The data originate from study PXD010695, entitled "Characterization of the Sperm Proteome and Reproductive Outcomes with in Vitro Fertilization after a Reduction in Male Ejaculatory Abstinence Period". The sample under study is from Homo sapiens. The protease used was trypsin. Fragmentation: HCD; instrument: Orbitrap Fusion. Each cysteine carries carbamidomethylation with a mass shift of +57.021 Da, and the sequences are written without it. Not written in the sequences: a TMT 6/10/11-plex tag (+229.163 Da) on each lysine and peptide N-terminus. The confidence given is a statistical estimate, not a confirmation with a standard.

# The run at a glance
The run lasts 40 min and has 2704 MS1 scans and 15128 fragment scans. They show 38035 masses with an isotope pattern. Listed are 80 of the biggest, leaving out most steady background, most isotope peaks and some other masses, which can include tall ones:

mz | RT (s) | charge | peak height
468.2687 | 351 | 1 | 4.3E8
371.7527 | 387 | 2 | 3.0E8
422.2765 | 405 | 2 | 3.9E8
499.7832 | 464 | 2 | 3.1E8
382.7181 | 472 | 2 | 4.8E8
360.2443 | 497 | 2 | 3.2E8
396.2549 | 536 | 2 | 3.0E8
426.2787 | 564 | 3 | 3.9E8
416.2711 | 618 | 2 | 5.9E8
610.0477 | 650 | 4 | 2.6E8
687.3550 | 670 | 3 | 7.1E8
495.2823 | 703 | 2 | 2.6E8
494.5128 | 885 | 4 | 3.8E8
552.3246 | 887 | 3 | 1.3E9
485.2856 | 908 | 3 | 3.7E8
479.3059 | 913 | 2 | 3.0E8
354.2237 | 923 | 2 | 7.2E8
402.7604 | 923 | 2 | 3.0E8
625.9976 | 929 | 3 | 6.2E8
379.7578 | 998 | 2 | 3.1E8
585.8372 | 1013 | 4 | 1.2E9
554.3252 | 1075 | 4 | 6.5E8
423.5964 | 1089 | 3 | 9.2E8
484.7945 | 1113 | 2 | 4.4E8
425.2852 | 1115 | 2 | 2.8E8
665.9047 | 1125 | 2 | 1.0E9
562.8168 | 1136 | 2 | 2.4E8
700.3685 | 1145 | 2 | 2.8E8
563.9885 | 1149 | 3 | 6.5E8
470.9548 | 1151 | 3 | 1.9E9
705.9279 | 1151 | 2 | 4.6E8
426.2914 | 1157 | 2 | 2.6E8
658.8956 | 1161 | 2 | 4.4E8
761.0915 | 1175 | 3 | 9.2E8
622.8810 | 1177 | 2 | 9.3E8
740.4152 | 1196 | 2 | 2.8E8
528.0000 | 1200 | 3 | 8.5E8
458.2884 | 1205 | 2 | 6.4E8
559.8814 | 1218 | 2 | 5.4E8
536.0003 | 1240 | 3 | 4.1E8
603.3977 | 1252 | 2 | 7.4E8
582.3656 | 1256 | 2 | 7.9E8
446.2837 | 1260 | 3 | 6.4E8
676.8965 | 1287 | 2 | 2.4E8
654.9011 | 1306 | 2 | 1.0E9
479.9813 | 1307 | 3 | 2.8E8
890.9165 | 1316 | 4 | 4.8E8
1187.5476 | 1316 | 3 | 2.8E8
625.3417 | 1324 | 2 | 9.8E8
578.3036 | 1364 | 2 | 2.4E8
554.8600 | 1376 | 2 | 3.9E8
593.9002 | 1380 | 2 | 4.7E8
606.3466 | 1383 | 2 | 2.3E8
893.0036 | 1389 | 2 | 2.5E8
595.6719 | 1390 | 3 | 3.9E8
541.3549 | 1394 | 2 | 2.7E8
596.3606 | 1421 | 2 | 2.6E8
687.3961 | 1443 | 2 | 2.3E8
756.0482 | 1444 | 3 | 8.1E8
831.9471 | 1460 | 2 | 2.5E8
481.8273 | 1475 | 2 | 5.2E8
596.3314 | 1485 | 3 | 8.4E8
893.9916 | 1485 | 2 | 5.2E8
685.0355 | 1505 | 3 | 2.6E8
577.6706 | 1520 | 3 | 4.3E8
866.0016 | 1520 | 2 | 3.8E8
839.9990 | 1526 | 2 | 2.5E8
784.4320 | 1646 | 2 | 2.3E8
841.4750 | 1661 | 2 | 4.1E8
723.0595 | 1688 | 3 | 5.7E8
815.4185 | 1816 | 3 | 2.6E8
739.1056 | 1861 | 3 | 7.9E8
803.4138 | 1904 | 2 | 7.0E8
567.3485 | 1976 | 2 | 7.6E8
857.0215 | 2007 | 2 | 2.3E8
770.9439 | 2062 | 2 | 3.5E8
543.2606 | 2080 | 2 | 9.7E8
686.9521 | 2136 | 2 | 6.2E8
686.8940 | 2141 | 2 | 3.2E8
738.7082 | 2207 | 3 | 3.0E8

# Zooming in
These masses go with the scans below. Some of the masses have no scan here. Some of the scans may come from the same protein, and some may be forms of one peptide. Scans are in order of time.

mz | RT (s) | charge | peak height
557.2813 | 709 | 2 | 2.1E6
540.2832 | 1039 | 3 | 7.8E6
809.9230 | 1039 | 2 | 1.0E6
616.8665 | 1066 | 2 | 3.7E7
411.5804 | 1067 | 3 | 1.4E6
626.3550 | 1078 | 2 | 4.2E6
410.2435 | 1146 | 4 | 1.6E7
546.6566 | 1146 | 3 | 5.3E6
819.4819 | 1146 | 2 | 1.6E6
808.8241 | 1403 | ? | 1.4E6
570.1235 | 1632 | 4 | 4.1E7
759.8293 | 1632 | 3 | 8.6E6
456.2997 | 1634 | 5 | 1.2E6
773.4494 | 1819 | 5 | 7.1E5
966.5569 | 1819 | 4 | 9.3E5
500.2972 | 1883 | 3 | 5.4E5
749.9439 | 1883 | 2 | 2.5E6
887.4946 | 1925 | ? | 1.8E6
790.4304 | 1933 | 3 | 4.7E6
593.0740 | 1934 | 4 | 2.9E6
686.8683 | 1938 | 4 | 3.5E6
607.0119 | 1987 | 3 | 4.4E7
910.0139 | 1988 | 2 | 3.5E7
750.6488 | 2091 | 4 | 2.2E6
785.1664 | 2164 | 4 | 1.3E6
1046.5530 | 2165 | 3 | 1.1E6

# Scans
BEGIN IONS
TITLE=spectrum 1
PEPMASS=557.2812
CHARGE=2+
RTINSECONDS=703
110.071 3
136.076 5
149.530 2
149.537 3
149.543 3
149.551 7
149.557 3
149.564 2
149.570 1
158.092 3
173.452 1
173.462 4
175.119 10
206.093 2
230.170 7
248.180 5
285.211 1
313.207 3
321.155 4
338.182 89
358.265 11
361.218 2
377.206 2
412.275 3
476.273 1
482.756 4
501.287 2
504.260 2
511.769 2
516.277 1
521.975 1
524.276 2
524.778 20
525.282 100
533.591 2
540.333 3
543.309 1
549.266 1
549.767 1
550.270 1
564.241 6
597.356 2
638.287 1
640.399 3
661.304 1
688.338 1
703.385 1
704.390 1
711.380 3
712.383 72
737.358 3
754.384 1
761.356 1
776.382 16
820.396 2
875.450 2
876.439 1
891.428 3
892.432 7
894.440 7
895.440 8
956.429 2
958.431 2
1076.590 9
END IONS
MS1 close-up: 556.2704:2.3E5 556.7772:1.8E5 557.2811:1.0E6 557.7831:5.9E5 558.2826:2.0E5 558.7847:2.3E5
Top hit: M[Oxidation]VQGDYR [confident]
Source protein: Protein FAM81B (FAM81B, Q96LP2)
Assigned peaks: 136.076 is imm. Y, 158.092 is y1-17, 175.119 is y1, 230.170 is cleaved tag, 321.155 is y2-17, 338.182 is y2, 377.206 is b1, 412.275 is b2-64, 476.273 is b2, 525.282 is precursor-64^2, 540.333 is b3-64, 597.356 is b4-64, 638.287 is y5, 712.383 is b5-64, 737.358 is y6, 776.382 is b5, 875.450 is b6-64

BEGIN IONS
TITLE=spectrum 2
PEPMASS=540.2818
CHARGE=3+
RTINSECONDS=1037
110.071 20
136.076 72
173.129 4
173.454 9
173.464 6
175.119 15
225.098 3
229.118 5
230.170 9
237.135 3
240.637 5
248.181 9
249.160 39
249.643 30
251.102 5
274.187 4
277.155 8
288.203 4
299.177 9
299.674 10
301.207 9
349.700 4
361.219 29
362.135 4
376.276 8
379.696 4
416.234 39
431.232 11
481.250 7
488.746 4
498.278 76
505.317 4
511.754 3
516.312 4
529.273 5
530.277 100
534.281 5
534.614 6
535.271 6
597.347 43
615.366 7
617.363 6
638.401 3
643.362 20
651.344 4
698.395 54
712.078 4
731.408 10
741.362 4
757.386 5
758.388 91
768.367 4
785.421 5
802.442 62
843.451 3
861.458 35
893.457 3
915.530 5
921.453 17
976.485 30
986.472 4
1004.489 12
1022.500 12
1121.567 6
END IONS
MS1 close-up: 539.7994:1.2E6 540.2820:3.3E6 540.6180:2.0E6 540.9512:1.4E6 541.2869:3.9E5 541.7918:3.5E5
Top hit: AN[Deamidated]NIDYTVHSVR [probable]
Source protein: Tripeptidyl-peptidase 2 (TPP2, P29144)
Assigned peaks: 110.071 is imm. H, 136.076 is imm. Y, 175.119 is y1, 225.098 is HS internal, 229.118 is ID internal, 230.170 is cleaved tag, 237.135 is VH internal, 240.637 is y4-18^2, 249.643 is y4^2, 274.187 is y2, 299.177 is y5^2, 301.207 is b1, 349.700 is y6^2, 361.219 is y3, 416.234 is b2, 431.232 is y7^2, 481.250 is y4-17, 488.746 is y8^2, 498.278 is y4, 530.277 is b3, 534.281 is precursor-18^3, 534.614 is precursor-17^3, 597.347 is y5, 615.366 is a4, 643.362 is b4, 698.395 is y6, 741.362 is b5-17, 758.388 is b5, 843.451 is y7-18, 861.458 is y7, 893.457 is a6, 921.453 is b6, 976.485 is y8, 1004.489 is b7-18, 1022.500 is b7, 1121.567 is b8

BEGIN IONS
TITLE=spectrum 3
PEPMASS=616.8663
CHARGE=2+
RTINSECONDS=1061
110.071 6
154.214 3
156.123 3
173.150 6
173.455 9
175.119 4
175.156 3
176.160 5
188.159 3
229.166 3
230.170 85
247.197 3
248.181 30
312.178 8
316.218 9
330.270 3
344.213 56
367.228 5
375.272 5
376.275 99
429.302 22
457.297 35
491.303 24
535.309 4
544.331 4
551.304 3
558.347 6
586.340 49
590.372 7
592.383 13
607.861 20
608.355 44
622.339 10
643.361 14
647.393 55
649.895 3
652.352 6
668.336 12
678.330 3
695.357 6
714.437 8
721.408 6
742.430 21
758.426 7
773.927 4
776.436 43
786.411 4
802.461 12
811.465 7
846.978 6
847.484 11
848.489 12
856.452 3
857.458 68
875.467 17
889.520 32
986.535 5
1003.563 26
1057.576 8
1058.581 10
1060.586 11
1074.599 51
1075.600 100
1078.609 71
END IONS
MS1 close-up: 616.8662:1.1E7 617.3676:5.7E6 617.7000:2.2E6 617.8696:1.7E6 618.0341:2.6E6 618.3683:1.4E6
Top hit: NIEGVDK [confident]
Source protein: Protein phosphatase 1 regulatory subunit 7 (PPP1R7, Q15435)
Assigned peaks: 230.170 is cleaved tag, 316.218 is a1, 344.213 is b1, 376.275 is y1, 429.302 is a2, 457.297 is b2, 491.303 is y2, 558.347 is a3, 586.340 is b3, 590.372 is y3, 607.861 is precursor-18^2, 608.355 is precursor-17^2, 643.361 is b4, 647.393 is y4, 714.437 is a5, 742.430 is b5, 758.426 is y5-18, 776.436 is y5, 857.458 is b6, 889.520 is y6

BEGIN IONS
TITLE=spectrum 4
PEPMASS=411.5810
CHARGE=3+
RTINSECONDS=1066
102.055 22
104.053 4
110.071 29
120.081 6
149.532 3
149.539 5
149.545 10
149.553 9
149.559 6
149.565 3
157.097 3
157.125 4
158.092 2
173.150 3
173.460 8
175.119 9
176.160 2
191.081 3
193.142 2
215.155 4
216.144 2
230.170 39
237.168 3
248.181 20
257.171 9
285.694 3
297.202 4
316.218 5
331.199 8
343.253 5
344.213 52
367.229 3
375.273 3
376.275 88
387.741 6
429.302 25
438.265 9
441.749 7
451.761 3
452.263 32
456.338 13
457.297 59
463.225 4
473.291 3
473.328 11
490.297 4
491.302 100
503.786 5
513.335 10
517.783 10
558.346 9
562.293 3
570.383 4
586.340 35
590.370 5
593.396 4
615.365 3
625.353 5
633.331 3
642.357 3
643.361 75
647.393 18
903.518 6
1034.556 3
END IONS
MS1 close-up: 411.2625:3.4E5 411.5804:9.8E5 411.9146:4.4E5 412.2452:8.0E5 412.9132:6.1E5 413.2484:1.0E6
Same neutral mass as scan 3, at another charge and at about the same time. Recurring here: that scan's b1, b2, b3, b4, y1, y2, y3 and y4.
Top hit: NIEGVDK [confident]
Source protein: Protein phosphatase 1 regulatory subunit 7 (PPP1R7, Q15435)
Assigned peaks: 102.055 is imm. E, 157.097 is GV internal, 230.170 is cleaved tag, 316.218 is a1, 344.213 is b1, 376.275 is y1, 429.302 is a2, 457.297 is b2, 473.291 is y2-18, 491.302 is y2, 558.346 is a3, 586.340 is b3, 590.370 is y3, 615.365 is a4, 625.353 is b4-18, 643.361 is b4, 647.393 is y4

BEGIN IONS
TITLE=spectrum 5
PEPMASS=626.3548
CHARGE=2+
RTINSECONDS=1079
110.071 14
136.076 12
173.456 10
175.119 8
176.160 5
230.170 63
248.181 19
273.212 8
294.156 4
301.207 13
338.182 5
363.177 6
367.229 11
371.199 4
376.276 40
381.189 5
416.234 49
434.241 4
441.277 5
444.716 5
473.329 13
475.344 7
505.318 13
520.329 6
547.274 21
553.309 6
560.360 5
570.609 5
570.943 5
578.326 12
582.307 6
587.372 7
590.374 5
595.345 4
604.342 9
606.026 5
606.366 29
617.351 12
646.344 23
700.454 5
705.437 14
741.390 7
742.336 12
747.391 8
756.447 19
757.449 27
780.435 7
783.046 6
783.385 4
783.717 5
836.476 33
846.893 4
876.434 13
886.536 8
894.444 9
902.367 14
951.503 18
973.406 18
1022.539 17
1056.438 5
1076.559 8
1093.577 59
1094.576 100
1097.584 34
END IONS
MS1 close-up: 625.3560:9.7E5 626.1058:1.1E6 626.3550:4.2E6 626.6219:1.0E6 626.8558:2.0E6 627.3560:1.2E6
Top hit: ADMVTEK [confident]
Source protein: Signal transducer and activator of transcription 6 (STAT6, P42226)
Assigned peaks: 230.170 is cleaved tag, 273.212 is a1, 301.207 is b1, 376.276 is y1, 416.234 is b2, 505.318 is y2, 547.274 is b3, 606.366 is y3, 617.351 is precursor-18^2, 646.344 is b4, 705.437 is y4, 747.391 is b5, 836.476 is y5, 876.434 is b6, 951.503 is y6

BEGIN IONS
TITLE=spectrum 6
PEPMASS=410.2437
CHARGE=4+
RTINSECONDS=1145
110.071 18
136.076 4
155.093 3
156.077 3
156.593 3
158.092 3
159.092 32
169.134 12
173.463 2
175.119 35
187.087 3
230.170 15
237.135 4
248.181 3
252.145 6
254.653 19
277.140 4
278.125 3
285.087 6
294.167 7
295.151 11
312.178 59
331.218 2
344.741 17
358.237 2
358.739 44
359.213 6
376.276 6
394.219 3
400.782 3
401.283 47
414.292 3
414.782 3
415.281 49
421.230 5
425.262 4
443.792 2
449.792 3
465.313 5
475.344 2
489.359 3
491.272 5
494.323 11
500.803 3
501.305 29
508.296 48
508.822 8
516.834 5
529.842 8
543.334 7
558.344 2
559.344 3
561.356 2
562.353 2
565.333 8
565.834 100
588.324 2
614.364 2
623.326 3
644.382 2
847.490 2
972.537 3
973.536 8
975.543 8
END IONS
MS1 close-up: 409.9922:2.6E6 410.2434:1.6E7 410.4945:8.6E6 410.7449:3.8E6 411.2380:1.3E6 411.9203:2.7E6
Top hit: EKIWDPVHR [confident]
Source protein: Tripeptidyl-peptidase 2 (TPP2, P29144)
Assigned peaks: 110.071 is imm. H, 156.593 is y2^2, 158.092 is y1-17, 159.092 is imm. W, 175.119 is y1, 230.170 is cleaved tag, 237.135 is VH internal, 254.653 is y4^2, 294.167 is y2-18, 295.151 is y2-17, 312.178 is y2, 331.218 is a1, 358.739 is b2^2, 359.213 is b1, 394.219 is y3-17, 415.281 is b3^2, 491.272 is y4-17, 508.296 is y4, 565.834 is b5^2, 614.364 is b6^2, 623.326 is y5
Apparently also in the isolation window: LAETYLHR (3+, m/z 411.24): 414.292 is b2, 425.262 is y3, 543.334 is b3, 588.324 is y4, 644.382 is b4

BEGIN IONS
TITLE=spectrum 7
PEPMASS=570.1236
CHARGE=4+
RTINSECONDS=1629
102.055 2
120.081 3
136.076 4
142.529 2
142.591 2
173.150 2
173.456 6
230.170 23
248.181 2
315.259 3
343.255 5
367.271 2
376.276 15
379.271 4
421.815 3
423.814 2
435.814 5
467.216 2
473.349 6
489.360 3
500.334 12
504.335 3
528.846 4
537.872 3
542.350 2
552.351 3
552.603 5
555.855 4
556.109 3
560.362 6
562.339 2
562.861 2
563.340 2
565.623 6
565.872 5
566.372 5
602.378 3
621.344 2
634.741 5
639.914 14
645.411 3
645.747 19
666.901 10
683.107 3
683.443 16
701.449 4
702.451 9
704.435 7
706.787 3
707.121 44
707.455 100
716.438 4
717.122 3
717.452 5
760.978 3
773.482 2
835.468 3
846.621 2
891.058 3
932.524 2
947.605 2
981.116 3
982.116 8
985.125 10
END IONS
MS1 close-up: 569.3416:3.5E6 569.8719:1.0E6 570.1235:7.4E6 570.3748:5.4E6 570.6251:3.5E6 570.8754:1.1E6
Top hit: IGKIEGFEVLKK [confident]
Source protein: Protein phosphatase 1 regulatory subunit 7 (PPP1R7, Q15435)
Assigned peaks: 102.055 is imm. E, 120.081 is imm. F, 230.170 is cleaved tag, 315.259 is a1, 343.255 is b1, 367.271 is y2^2, 376.276 is y1, 379.271 is b3^2, 423.814 is y3^2, 435.814 is b4^2, 473.349 is y4^2, 500.334 is b5^2, 528.846 is b6^2, 537.872 is y5^2, 565.623 is precursor-18^4, 565.872 is precursor-17^4, 602.378 is b7^2, 634.741 is b11^3, 639.914 is y7^2, 645.747 is y11^3, 666.901 is b8^2, 704.435 is y8^2, 716.438 is b9^2, 760.978 is y9^2, 846.621 is y3

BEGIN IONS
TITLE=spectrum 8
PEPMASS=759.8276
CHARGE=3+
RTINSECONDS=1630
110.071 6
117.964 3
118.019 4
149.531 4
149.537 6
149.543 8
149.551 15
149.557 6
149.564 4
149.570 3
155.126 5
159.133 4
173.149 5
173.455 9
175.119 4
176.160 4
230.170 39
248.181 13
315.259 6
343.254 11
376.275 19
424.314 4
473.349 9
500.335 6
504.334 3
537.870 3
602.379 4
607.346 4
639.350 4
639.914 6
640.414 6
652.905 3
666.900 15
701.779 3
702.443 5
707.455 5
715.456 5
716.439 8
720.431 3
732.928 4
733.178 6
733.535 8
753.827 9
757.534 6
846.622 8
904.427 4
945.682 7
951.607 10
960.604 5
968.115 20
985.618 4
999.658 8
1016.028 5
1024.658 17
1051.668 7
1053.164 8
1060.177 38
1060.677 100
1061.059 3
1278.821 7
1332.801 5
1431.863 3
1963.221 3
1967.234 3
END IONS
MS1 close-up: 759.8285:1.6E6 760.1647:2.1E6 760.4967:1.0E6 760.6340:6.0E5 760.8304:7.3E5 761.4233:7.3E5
Same neutral mass as scan 7, at another charge and at about the same time. Shared peaks include that scan's b7^2, b8^2, b9^2, y1, y3, y4^2, y5^2 and y7^2.
Top hit: IGKIEGFEVLKK [confident]
Source protein: Protein phosphatase 1 regulatory subunit 7 (PPP1R7, Q15435)
Assigned peaks: 230.170 is cleaved tag, 315.259 is a1, 343.254 is b1, 376.275 is y1, 473.349 is y4^2, 500.335 is b5^2, 537.870 is y5^2, 602.379 is b7^2, 639.914 is y7^2, 640.414 is y7^2 M+1, 666.900 is b8^2, 716.439 is b9^2, 733.535 is y2, 753.827 is precursor-18^3, 757.534 is b3, 846.622 is y3, 945.682 is y4, 951.607 is b11^2, 968.115 is y11^2, 999.658 is b5, 1278.821 is y7, 1332.801 is b8, 1431.863 is b9

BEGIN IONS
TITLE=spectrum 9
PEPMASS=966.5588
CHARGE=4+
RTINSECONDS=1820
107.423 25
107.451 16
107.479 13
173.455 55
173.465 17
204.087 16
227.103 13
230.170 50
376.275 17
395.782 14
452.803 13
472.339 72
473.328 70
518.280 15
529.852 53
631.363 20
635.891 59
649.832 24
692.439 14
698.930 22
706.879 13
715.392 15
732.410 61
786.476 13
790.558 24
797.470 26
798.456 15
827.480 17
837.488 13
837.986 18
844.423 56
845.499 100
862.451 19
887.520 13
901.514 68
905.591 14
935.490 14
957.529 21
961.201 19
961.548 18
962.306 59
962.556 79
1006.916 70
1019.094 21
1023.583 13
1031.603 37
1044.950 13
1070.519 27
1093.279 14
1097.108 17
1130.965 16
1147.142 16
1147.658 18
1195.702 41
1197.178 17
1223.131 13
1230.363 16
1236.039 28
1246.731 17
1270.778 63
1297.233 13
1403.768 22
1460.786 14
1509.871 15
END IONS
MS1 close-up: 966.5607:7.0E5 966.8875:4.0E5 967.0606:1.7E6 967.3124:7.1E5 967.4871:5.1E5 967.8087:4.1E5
Top hit: SSNLTLPPKYNQPFFVTSLPDDKIPK [confident]
Source protein: Tripeptidyl-peptidase 2 (TPP2, P29144)
Assigned peaks: 230.170 is cleaved tag, 376.275 is y1, 472.339 is y4^2, 473.328 is y2, 518.280 is b3, 529.852 is y5^2, 631.363 is b4, 635.891 is y7^2, 692.439 is y8^2, 698.930 is b9^2, 715.392 is b5-17, 732.410 is b5, 786.476 is y10^2, 798.456 is PDDKI internal, 827.480 is b6-18, 837.488 is b11^2, 837.986 is b11^2 M+1, 845.499 is b6, 901.514 is b12^2, 962.306 is precursor-17^4, 962.556 is precursor-17^4 M+1, 1006.916 is y20^3, 1023.583 is b14^2, 1031.603 is y14^2, 1093.279 is b23^3, 1097.108 is b15^2, 1130.965 is b24^3, 1197.178 is b17^2, 1270.778 is y7, 1297.233 is b19^2, 1460.786 is b22^2, 1509.871 is y20^2

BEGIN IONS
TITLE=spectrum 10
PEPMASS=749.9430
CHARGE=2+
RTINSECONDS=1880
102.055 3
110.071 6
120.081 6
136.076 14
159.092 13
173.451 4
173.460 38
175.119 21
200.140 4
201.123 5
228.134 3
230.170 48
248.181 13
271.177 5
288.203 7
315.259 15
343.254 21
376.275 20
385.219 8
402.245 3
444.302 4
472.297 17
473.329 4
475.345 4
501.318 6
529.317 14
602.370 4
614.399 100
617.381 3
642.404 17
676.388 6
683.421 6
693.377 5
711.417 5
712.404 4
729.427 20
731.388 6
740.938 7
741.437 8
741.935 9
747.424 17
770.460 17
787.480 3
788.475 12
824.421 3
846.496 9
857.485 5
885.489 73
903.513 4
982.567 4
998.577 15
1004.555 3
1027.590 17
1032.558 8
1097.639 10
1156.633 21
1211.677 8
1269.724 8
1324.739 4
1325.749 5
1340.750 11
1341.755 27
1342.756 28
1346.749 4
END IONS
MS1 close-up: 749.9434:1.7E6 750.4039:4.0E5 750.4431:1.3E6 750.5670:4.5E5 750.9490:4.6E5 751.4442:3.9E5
Top hit: IEGLQN[Deamidated]LVNLR [confident]
Source protein: Protein phosphatase 1 regulatory subunit 7 (PPP1R7, Q15435)
Assigned peaks: 102.055 is imm. E, 175.119 is y1, 200.140 is NL-28 internal, 228.134 is NL internal, 230.170 is cleaved tag, 271.177 is y2-17, 288.203 is y2, 315.259 is a1, 343.254 is b1, 385.219 is y3-17, 402.245 is y3, 444.302 is a2, 472.297 is b2, 501.318 is y4, 529.317 is b3, 614.399 is y5, 642.404 is b4, 712.404 is y6-17, 729.427 is y6, 740.938 is precursor-18^2, 741.437 is precursor-17^2, 741.935 is precursor-17^2 M+1, 770.460 is b5, 857.485 is y7, 885.489 is b6, 998.577 is b7, 1027.590 is y9, 1097.639 is b8, 1156.633 is y10, 1211.677 is b9

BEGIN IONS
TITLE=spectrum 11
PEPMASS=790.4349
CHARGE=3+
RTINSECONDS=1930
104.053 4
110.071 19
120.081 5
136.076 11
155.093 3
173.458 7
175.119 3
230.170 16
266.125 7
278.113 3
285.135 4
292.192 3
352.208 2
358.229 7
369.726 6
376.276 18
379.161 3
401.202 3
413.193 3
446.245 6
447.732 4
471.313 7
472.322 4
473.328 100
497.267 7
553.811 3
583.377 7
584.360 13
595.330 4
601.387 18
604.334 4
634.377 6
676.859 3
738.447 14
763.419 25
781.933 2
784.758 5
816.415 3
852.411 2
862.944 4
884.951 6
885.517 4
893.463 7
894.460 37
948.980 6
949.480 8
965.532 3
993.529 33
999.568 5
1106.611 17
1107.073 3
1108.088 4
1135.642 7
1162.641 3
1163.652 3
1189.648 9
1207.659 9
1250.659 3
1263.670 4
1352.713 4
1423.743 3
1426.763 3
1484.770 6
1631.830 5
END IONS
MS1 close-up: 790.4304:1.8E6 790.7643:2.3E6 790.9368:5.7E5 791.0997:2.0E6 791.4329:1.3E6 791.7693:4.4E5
Top hit: QLYEMVLTYNFHQPK [probable]
Source protein: Tripeptidyl-peptidase 2 (TPP2, P29144)
Assigned peaks: 104.053 is imm. M, 110.071 is imm. H, 120.081 is imm. F, 136.076 is imm. Y, 230.170 is cleaved tag, 266.125 is HQ internal, 278.113 is YN internal, 285.135 is FH internal, 358.229 is b1, 369.726 is y4^2, 376.276 is y1, 379.161 is TYN internal, 413.193 is FHQ internal, 471.313 is b2, 473.328 is y2, 583.377 is y3-18, 584.360 is y3-17, 601.387 is y3, 634.377 is b3, 738.447 is y4, 763.419 is b4, 784.758 is precursor-17^3, 884.951 is b12^2, 885.517 is y5, 894.460 is b5, 948.980 is b13^2, 949.480 is b13^2 M+1, 965.532 is a6, 993.529 is b6, 1106.611 is b7, 1189.648 is b8-18, 1207.659 is b8, 1263.670 is y8, 1352.713 is b9-18, 1484.770 is b10, 1631.830 is b11

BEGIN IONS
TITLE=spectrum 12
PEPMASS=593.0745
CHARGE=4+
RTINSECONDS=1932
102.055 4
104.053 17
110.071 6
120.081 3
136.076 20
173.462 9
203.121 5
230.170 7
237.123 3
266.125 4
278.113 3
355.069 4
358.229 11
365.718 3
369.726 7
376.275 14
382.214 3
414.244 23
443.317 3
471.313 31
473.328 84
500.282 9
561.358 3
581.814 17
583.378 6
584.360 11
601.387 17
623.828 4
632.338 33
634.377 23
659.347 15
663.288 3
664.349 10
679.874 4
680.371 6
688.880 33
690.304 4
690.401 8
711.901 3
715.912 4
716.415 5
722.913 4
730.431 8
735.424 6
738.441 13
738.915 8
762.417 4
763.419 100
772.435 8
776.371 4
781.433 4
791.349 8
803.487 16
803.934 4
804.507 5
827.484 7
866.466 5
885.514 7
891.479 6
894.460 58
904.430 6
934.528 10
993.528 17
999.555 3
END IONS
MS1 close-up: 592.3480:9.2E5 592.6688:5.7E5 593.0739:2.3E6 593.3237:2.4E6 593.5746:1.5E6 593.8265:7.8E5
Same neutral mass as scan 11, at another charge and at about the same time. Recurring here: scan 11's b5, b6, y1, y2, y3, y4, y4^2 and y5.
Top hit: QLYEMVLTYNFHQPK [confident]
Source protein: Tripeptidyl-peptidase 2 (TPP2, P29144)
Assigned peaks: 102.055 is imm. E, 104.053 is imm. M, 110.071 is imm. H, 120.081 is imm. F, 136.076 is imm. Y, 230.170 is cleaved tag, 266.125 is HQ internal, 278.113 is YN internal, 358.229 is b1, 369.726 is y4^2, 376.275 is y1, 443.317 is a2, 471.313 is b2, 473.328 is y2, 500.282 is y6^2, 581.814 is y7^2, 583.378 is y3-18, 584.360 is y3-17, 601.387 is y3, 623.828 is y8-17^2, 632.338 is y8^2, 634.377 is b3, 679.874 is y9-18^2, 680.371 is y9-17^2, 688.880 is y9^2, 735.424 is a4, 738.441 is y4, 763.419 is b4, 803.934 is y11^2, 866.466 is a5, 885.514 is y5, 894.460 is b5, 993.528 is b6, 999.555 is y6

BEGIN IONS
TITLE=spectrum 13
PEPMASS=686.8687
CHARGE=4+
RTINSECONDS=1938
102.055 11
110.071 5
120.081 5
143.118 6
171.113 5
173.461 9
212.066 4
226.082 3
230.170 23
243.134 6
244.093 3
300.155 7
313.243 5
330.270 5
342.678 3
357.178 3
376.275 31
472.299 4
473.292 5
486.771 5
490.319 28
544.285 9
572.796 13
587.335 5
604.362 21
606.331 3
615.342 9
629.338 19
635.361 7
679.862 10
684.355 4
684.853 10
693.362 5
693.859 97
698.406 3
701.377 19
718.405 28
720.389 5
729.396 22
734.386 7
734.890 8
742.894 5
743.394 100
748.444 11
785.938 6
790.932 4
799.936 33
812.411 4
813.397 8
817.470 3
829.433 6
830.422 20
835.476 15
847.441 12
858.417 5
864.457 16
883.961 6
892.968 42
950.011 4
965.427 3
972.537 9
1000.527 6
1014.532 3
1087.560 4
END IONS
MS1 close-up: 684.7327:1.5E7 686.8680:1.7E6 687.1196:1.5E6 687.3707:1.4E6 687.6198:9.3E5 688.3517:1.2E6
Top hit: ELYLSHN[Deamidated]GIEVIEGLENNNK [confident]
Source protein: Protein phosphatase 1 regulatory subunit 7 (PPP1R7, Q15435)
Assigned peaks: 102.055 is imm. E, 110.071 is imm. H, 143.118 is GI-28 internal, 171.113 is GI internal, 226.082 is EN-18 internal, 230.170 is cleaved tag, 243.134 is IE internal, 244.093 is EN internal, 300.155 is GIE internal, 357.178 is LEN internal, 376.275 is y1, 472.299 is b2, 473.292 is y2-17, 486.771 is b6^2, 490.319 is y2, 544.285 is b7^2, 572.796 is b8^2, 587.335 is y3-17, 604.362 is y3, 629.338 is b9^2, 635.361 is b3, 684.853 is b10-18^2, 693.859 is b10^2, 701.377 is y4-17, 718.405 is y4, 734.386 is b11-18^2, 734.890 is b11-18^2 M+1, 743.394 is b11^2, 748.444 is b4, 790.932 is b12-18^2, 799.936 is b12^2, 817.470 is b5-18, 829.433 is y5-18, 830.422 is y5-17, 835.476 is b5, 847.441 is y5, 864.457 is b13^2, 883.961 is b14-18^2, 892.968 is b14^2, 972.537 is b6, 1000.527 is y7-17, 1087.560 is b7

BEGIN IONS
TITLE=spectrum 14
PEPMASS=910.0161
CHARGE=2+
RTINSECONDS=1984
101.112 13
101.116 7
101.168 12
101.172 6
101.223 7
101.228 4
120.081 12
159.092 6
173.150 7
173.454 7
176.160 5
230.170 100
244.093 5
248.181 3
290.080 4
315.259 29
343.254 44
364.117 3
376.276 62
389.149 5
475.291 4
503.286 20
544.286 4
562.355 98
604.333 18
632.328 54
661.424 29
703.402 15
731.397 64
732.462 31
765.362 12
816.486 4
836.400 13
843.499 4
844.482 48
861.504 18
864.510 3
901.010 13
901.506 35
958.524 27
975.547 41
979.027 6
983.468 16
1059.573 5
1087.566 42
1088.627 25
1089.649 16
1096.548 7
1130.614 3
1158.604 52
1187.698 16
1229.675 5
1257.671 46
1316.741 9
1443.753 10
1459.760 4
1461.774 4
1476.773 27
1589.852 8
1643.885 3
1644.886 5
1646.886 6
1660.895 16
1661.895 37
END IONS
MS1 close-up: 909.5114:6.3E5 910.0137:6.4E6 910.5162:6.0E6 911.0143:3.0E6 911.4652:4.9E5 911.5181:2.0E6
Top hit: ICEVINEAVWK [confident]
Source protein: Tripeptidyl-peptidase 2 (TPP2, P29144)
Assigned peaks: 159.092 is imm. W, 230.170 is cleaved tag, 244.093 is NE internal, 290.080 is CE internal, 315.259 is a1, 343.254 is b1, 376.276 is y1, 389.149 is CEV internal, 475.291 is a2, 503.286 is b2, 562.355 is y2, 604.333 is a3, 632.328 is b3, 661.424 is y3, 703.402 is a4, 731.397 is b4, 732.462 is y4, 816.486 is a5, 843.499 is y5-18, 844.482 is b5, 861.504 is y5, 901.010 is precursor-18^2, 901.506 is precursor-17^2, 958.524 is b6, 975.547 is y6, 1059.573 is a7, 1087.566 is b7, 1088.627 is y7, 1130.614 is a8, 1158.604 is b8, 1187.698 is y8, 1229.675 is a9, 1257.671 is b9, 1316.741 is y9, 1443.753 is b10, 1476.773 is y10

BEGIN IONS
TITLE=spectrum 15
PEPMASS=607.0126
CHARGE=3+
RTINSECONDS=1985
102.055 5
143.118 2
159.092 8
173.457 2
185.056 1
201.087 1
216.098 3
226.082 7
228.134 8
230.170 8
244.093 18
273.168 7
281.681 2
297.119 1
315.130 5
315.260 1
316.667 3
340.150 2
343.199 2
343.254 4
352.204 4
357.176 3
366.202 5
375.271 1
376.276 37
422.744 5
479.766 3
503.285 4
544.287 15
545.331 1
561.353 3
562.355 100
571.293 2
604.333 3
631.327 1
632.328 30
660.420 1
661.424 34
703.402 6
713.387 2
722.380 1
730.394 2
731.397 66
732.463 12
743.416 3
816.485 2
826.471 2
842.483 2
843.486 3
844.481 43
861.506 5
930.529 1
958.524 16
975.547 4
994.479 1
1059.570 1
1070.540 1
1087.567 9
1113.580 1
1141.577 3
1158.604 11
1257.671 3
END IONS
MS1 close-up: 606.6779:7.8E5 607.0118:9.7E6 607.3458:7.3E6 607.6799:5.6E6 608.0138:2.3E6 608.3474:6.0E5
Same neutral mass as scan 14, at another charge and at about the same time. Shared peaks include that scan's b8, b9, y1, y2, y3, y4, y5 and y6.
Top hit: ICEVINEAVWK [confident]
Source protein: Tripeptidyl-peptidase 2 (TPP2, P29144)
Assigned peaks: 102.055 is imm. E, 159.092 is imm. W, 201.087 is EA internal, 216.098 is NE-28 internal, 226.082 is NE-18 internal, 228.134 is IN internal, 230.170 is cleaved tag, 244.093 is NE internal, 273.168 is y2-17^2, 281.681 is y2^2, 297.119 is NEA-18 internal, 315.130 is NEA internal, 315.260 is a1, 343.254 is b1, 357.176 is INE internal, 376.276 is y1, 422.744 is y5-17^2, 479.766 is y6-17^2, 503.285 is b2, 545.331 is y2-17, 562.355 is y2, 604.333 is a3, 632.328 is b3, 661.424 is y3, 703.402 is a4, 713.387 is b4-18, 731.397 is b4, 732.463 is y4, 816.485 is a5, 826.471 is b5-18, 843.486 is y5-18, 844.481 is b5, 861.506 is y5, 930.529 is a6, 958.524 is b6, 975.547 is y6, 1059.570 is a7, 1070.540 is b7-17, 1087.567 is b7, 1141.577 is b8-17, 1158.604 is b8, 1257.671 is b9

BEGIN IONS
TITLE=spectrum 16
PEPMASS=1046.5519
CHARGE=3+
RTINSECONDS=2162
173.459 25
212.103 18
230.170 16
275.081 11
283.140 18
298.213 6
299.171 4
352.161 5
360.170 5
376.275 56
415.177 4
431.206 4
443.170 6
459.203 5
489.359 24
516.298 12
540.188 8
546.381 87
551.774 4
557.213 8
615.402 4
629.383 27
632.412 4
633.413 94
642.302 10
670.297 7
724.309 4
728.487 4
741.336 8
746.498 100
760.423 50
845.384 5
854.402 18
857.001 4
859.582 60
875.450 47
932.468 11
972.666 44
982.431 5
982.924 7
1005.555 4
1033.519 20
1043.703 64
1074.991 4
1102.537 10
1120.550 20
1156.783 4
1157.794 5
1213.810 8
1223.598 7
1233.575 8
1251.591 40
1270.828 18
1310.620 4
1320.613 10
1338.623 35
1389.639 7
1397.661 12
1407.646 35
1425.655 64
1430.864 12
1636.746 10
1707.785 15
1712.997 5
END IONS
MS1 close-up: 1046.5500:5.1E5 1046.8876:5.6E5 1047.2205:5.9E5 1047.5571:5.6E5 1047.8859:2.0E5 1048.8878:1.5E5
Top hit: GTQLMN[Deamidated]GTSMSSPNACGGIALILSGLK [confident]
Source protein: Tripeptidyl-peptidase 2 (TPP2, P29144)
Assigned peaks: 212.103 is PN internal, 230.170 is cleaved tag, 275.081 is CGG internal, 283.140 is PNA internal, 298.213 is IAL internal, 299.171 is GGIA internal, 376.275 is y1, 443.170 is PNAC internal, 489.359 is y2, 516.298 is b3, 546.381 is y3, 557.213 is PNACGG internal, 615.402 is y4-18, 629.383 is b4, 633.413 is y4, 728.487 is y5-18, 746.498 is y5, 760.423 is b5, 857.001 is y15^2, 859.582 is y6, 875.450 is b6, 932.468 is b7, 972.666 is y7, 1033.519 is b8, 1043.703 is y8, 1102.537 is b9-18, 1120.550 is b9, 1156.783 is y9, 1157.794 is y9 M+1, 1213.810 is y10, 1223.598 is a10, 1233.575 is b10-18, 1251.591 is b10, 1270.828 is y11, 1320.613 is b11-18, 1338.623 is b11, 1397.661 is a12, 1407.646 is b12-18, 1425.655 is b12, 1430.864 is y12, 1636.746 is b14, 1707.785 is b15, 1712.997 is y15

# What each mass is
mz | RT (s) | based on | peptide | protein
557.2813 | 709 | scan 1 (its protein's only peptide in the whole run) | M[Oxidation]VQGDYR | FAM81B (rests on one peptide)
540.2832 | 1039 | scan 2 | AN[Deamidated]NIDYTVHSVR | TPP2
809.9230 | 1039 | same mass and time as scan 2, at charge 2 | AN[Deamidated]NIDYTVHSVR | TPP2
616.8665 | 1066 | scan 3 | NIEGVDK | PPP1R7
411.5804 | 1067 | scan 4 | NIEGVDK | PPP1R7
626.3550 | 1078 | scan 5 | ADMVTEK | STAT6
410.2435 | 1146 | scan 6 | EKIWDPVHR | TPP2
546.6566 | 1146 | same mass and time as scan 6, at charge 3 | EKIWDPVHR | TPP2
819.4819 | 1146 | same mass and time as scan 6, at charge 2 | EKIWDPVHR | TPP2
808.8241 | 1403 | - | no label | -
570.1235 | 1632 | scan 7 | IGKIEGFEVLKK | PPP1R7
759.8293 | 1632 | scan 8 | IGKIEGFEVLKK | PPP1R7
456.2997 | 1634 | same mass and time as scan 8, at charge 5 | IGKIEGFEVLKK | PPP1R7
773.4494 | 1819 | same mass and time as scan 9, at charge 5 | SSNLTLPPKYNQPFFVTSLPDDKIPK | TPP2
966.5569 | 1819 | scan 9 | SSNLTLPPKYNQPFFVTSLPDDKIPK | TPP2
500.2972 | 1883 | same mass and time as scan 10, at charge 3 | IEGLQN[Deamidated]LVNLR | PPP1R7
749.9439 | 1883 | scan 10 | IEGLQN[Deamidated]LVNLR | PPP1R7
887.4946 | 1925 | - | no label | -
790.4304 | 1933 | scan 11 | QLYEMVLTYNFHQPK | TPP2
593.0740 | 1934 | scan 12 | QLYEMVLTYNFHQPK | TPP2
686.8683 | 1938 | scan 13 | ELYLSHN[Deamidated]GIEVIEGLENNNK | PPP1R7
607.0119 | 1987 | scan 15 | ICEVINEAVWK | TPP2
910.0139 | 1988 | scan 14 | ICEVINEAVWK | TPP2
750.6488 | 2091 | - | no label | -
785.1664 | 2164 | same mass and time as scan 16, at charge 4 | GTQLMN[Deamidated]GTSMSSPNACGGIALILSGLK | TPP2
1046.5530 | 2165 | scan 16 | GTQLMN[Deamidated]GTSMSSPNACGGIALILSGLK | TPP2

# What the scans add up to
- Scans 2, 6, 9, 11, 12, 14, 15 and 16: 6 peptides of Tripeptidyl-peptidase 2 (TPP2, P29144). These scans cover residues 135-143, 341-351, 441-479, 818-832 and 936-961 of its 1249 residues.
- Scans 3, 4, 7, 8, 10 and 13: 4 peptides of Protein phosphatase 1 regulatory subunit 7 (PPP1R7, Q15435). These scans cover residues 88-99, 156-162 and 245-275 of its 360 residues.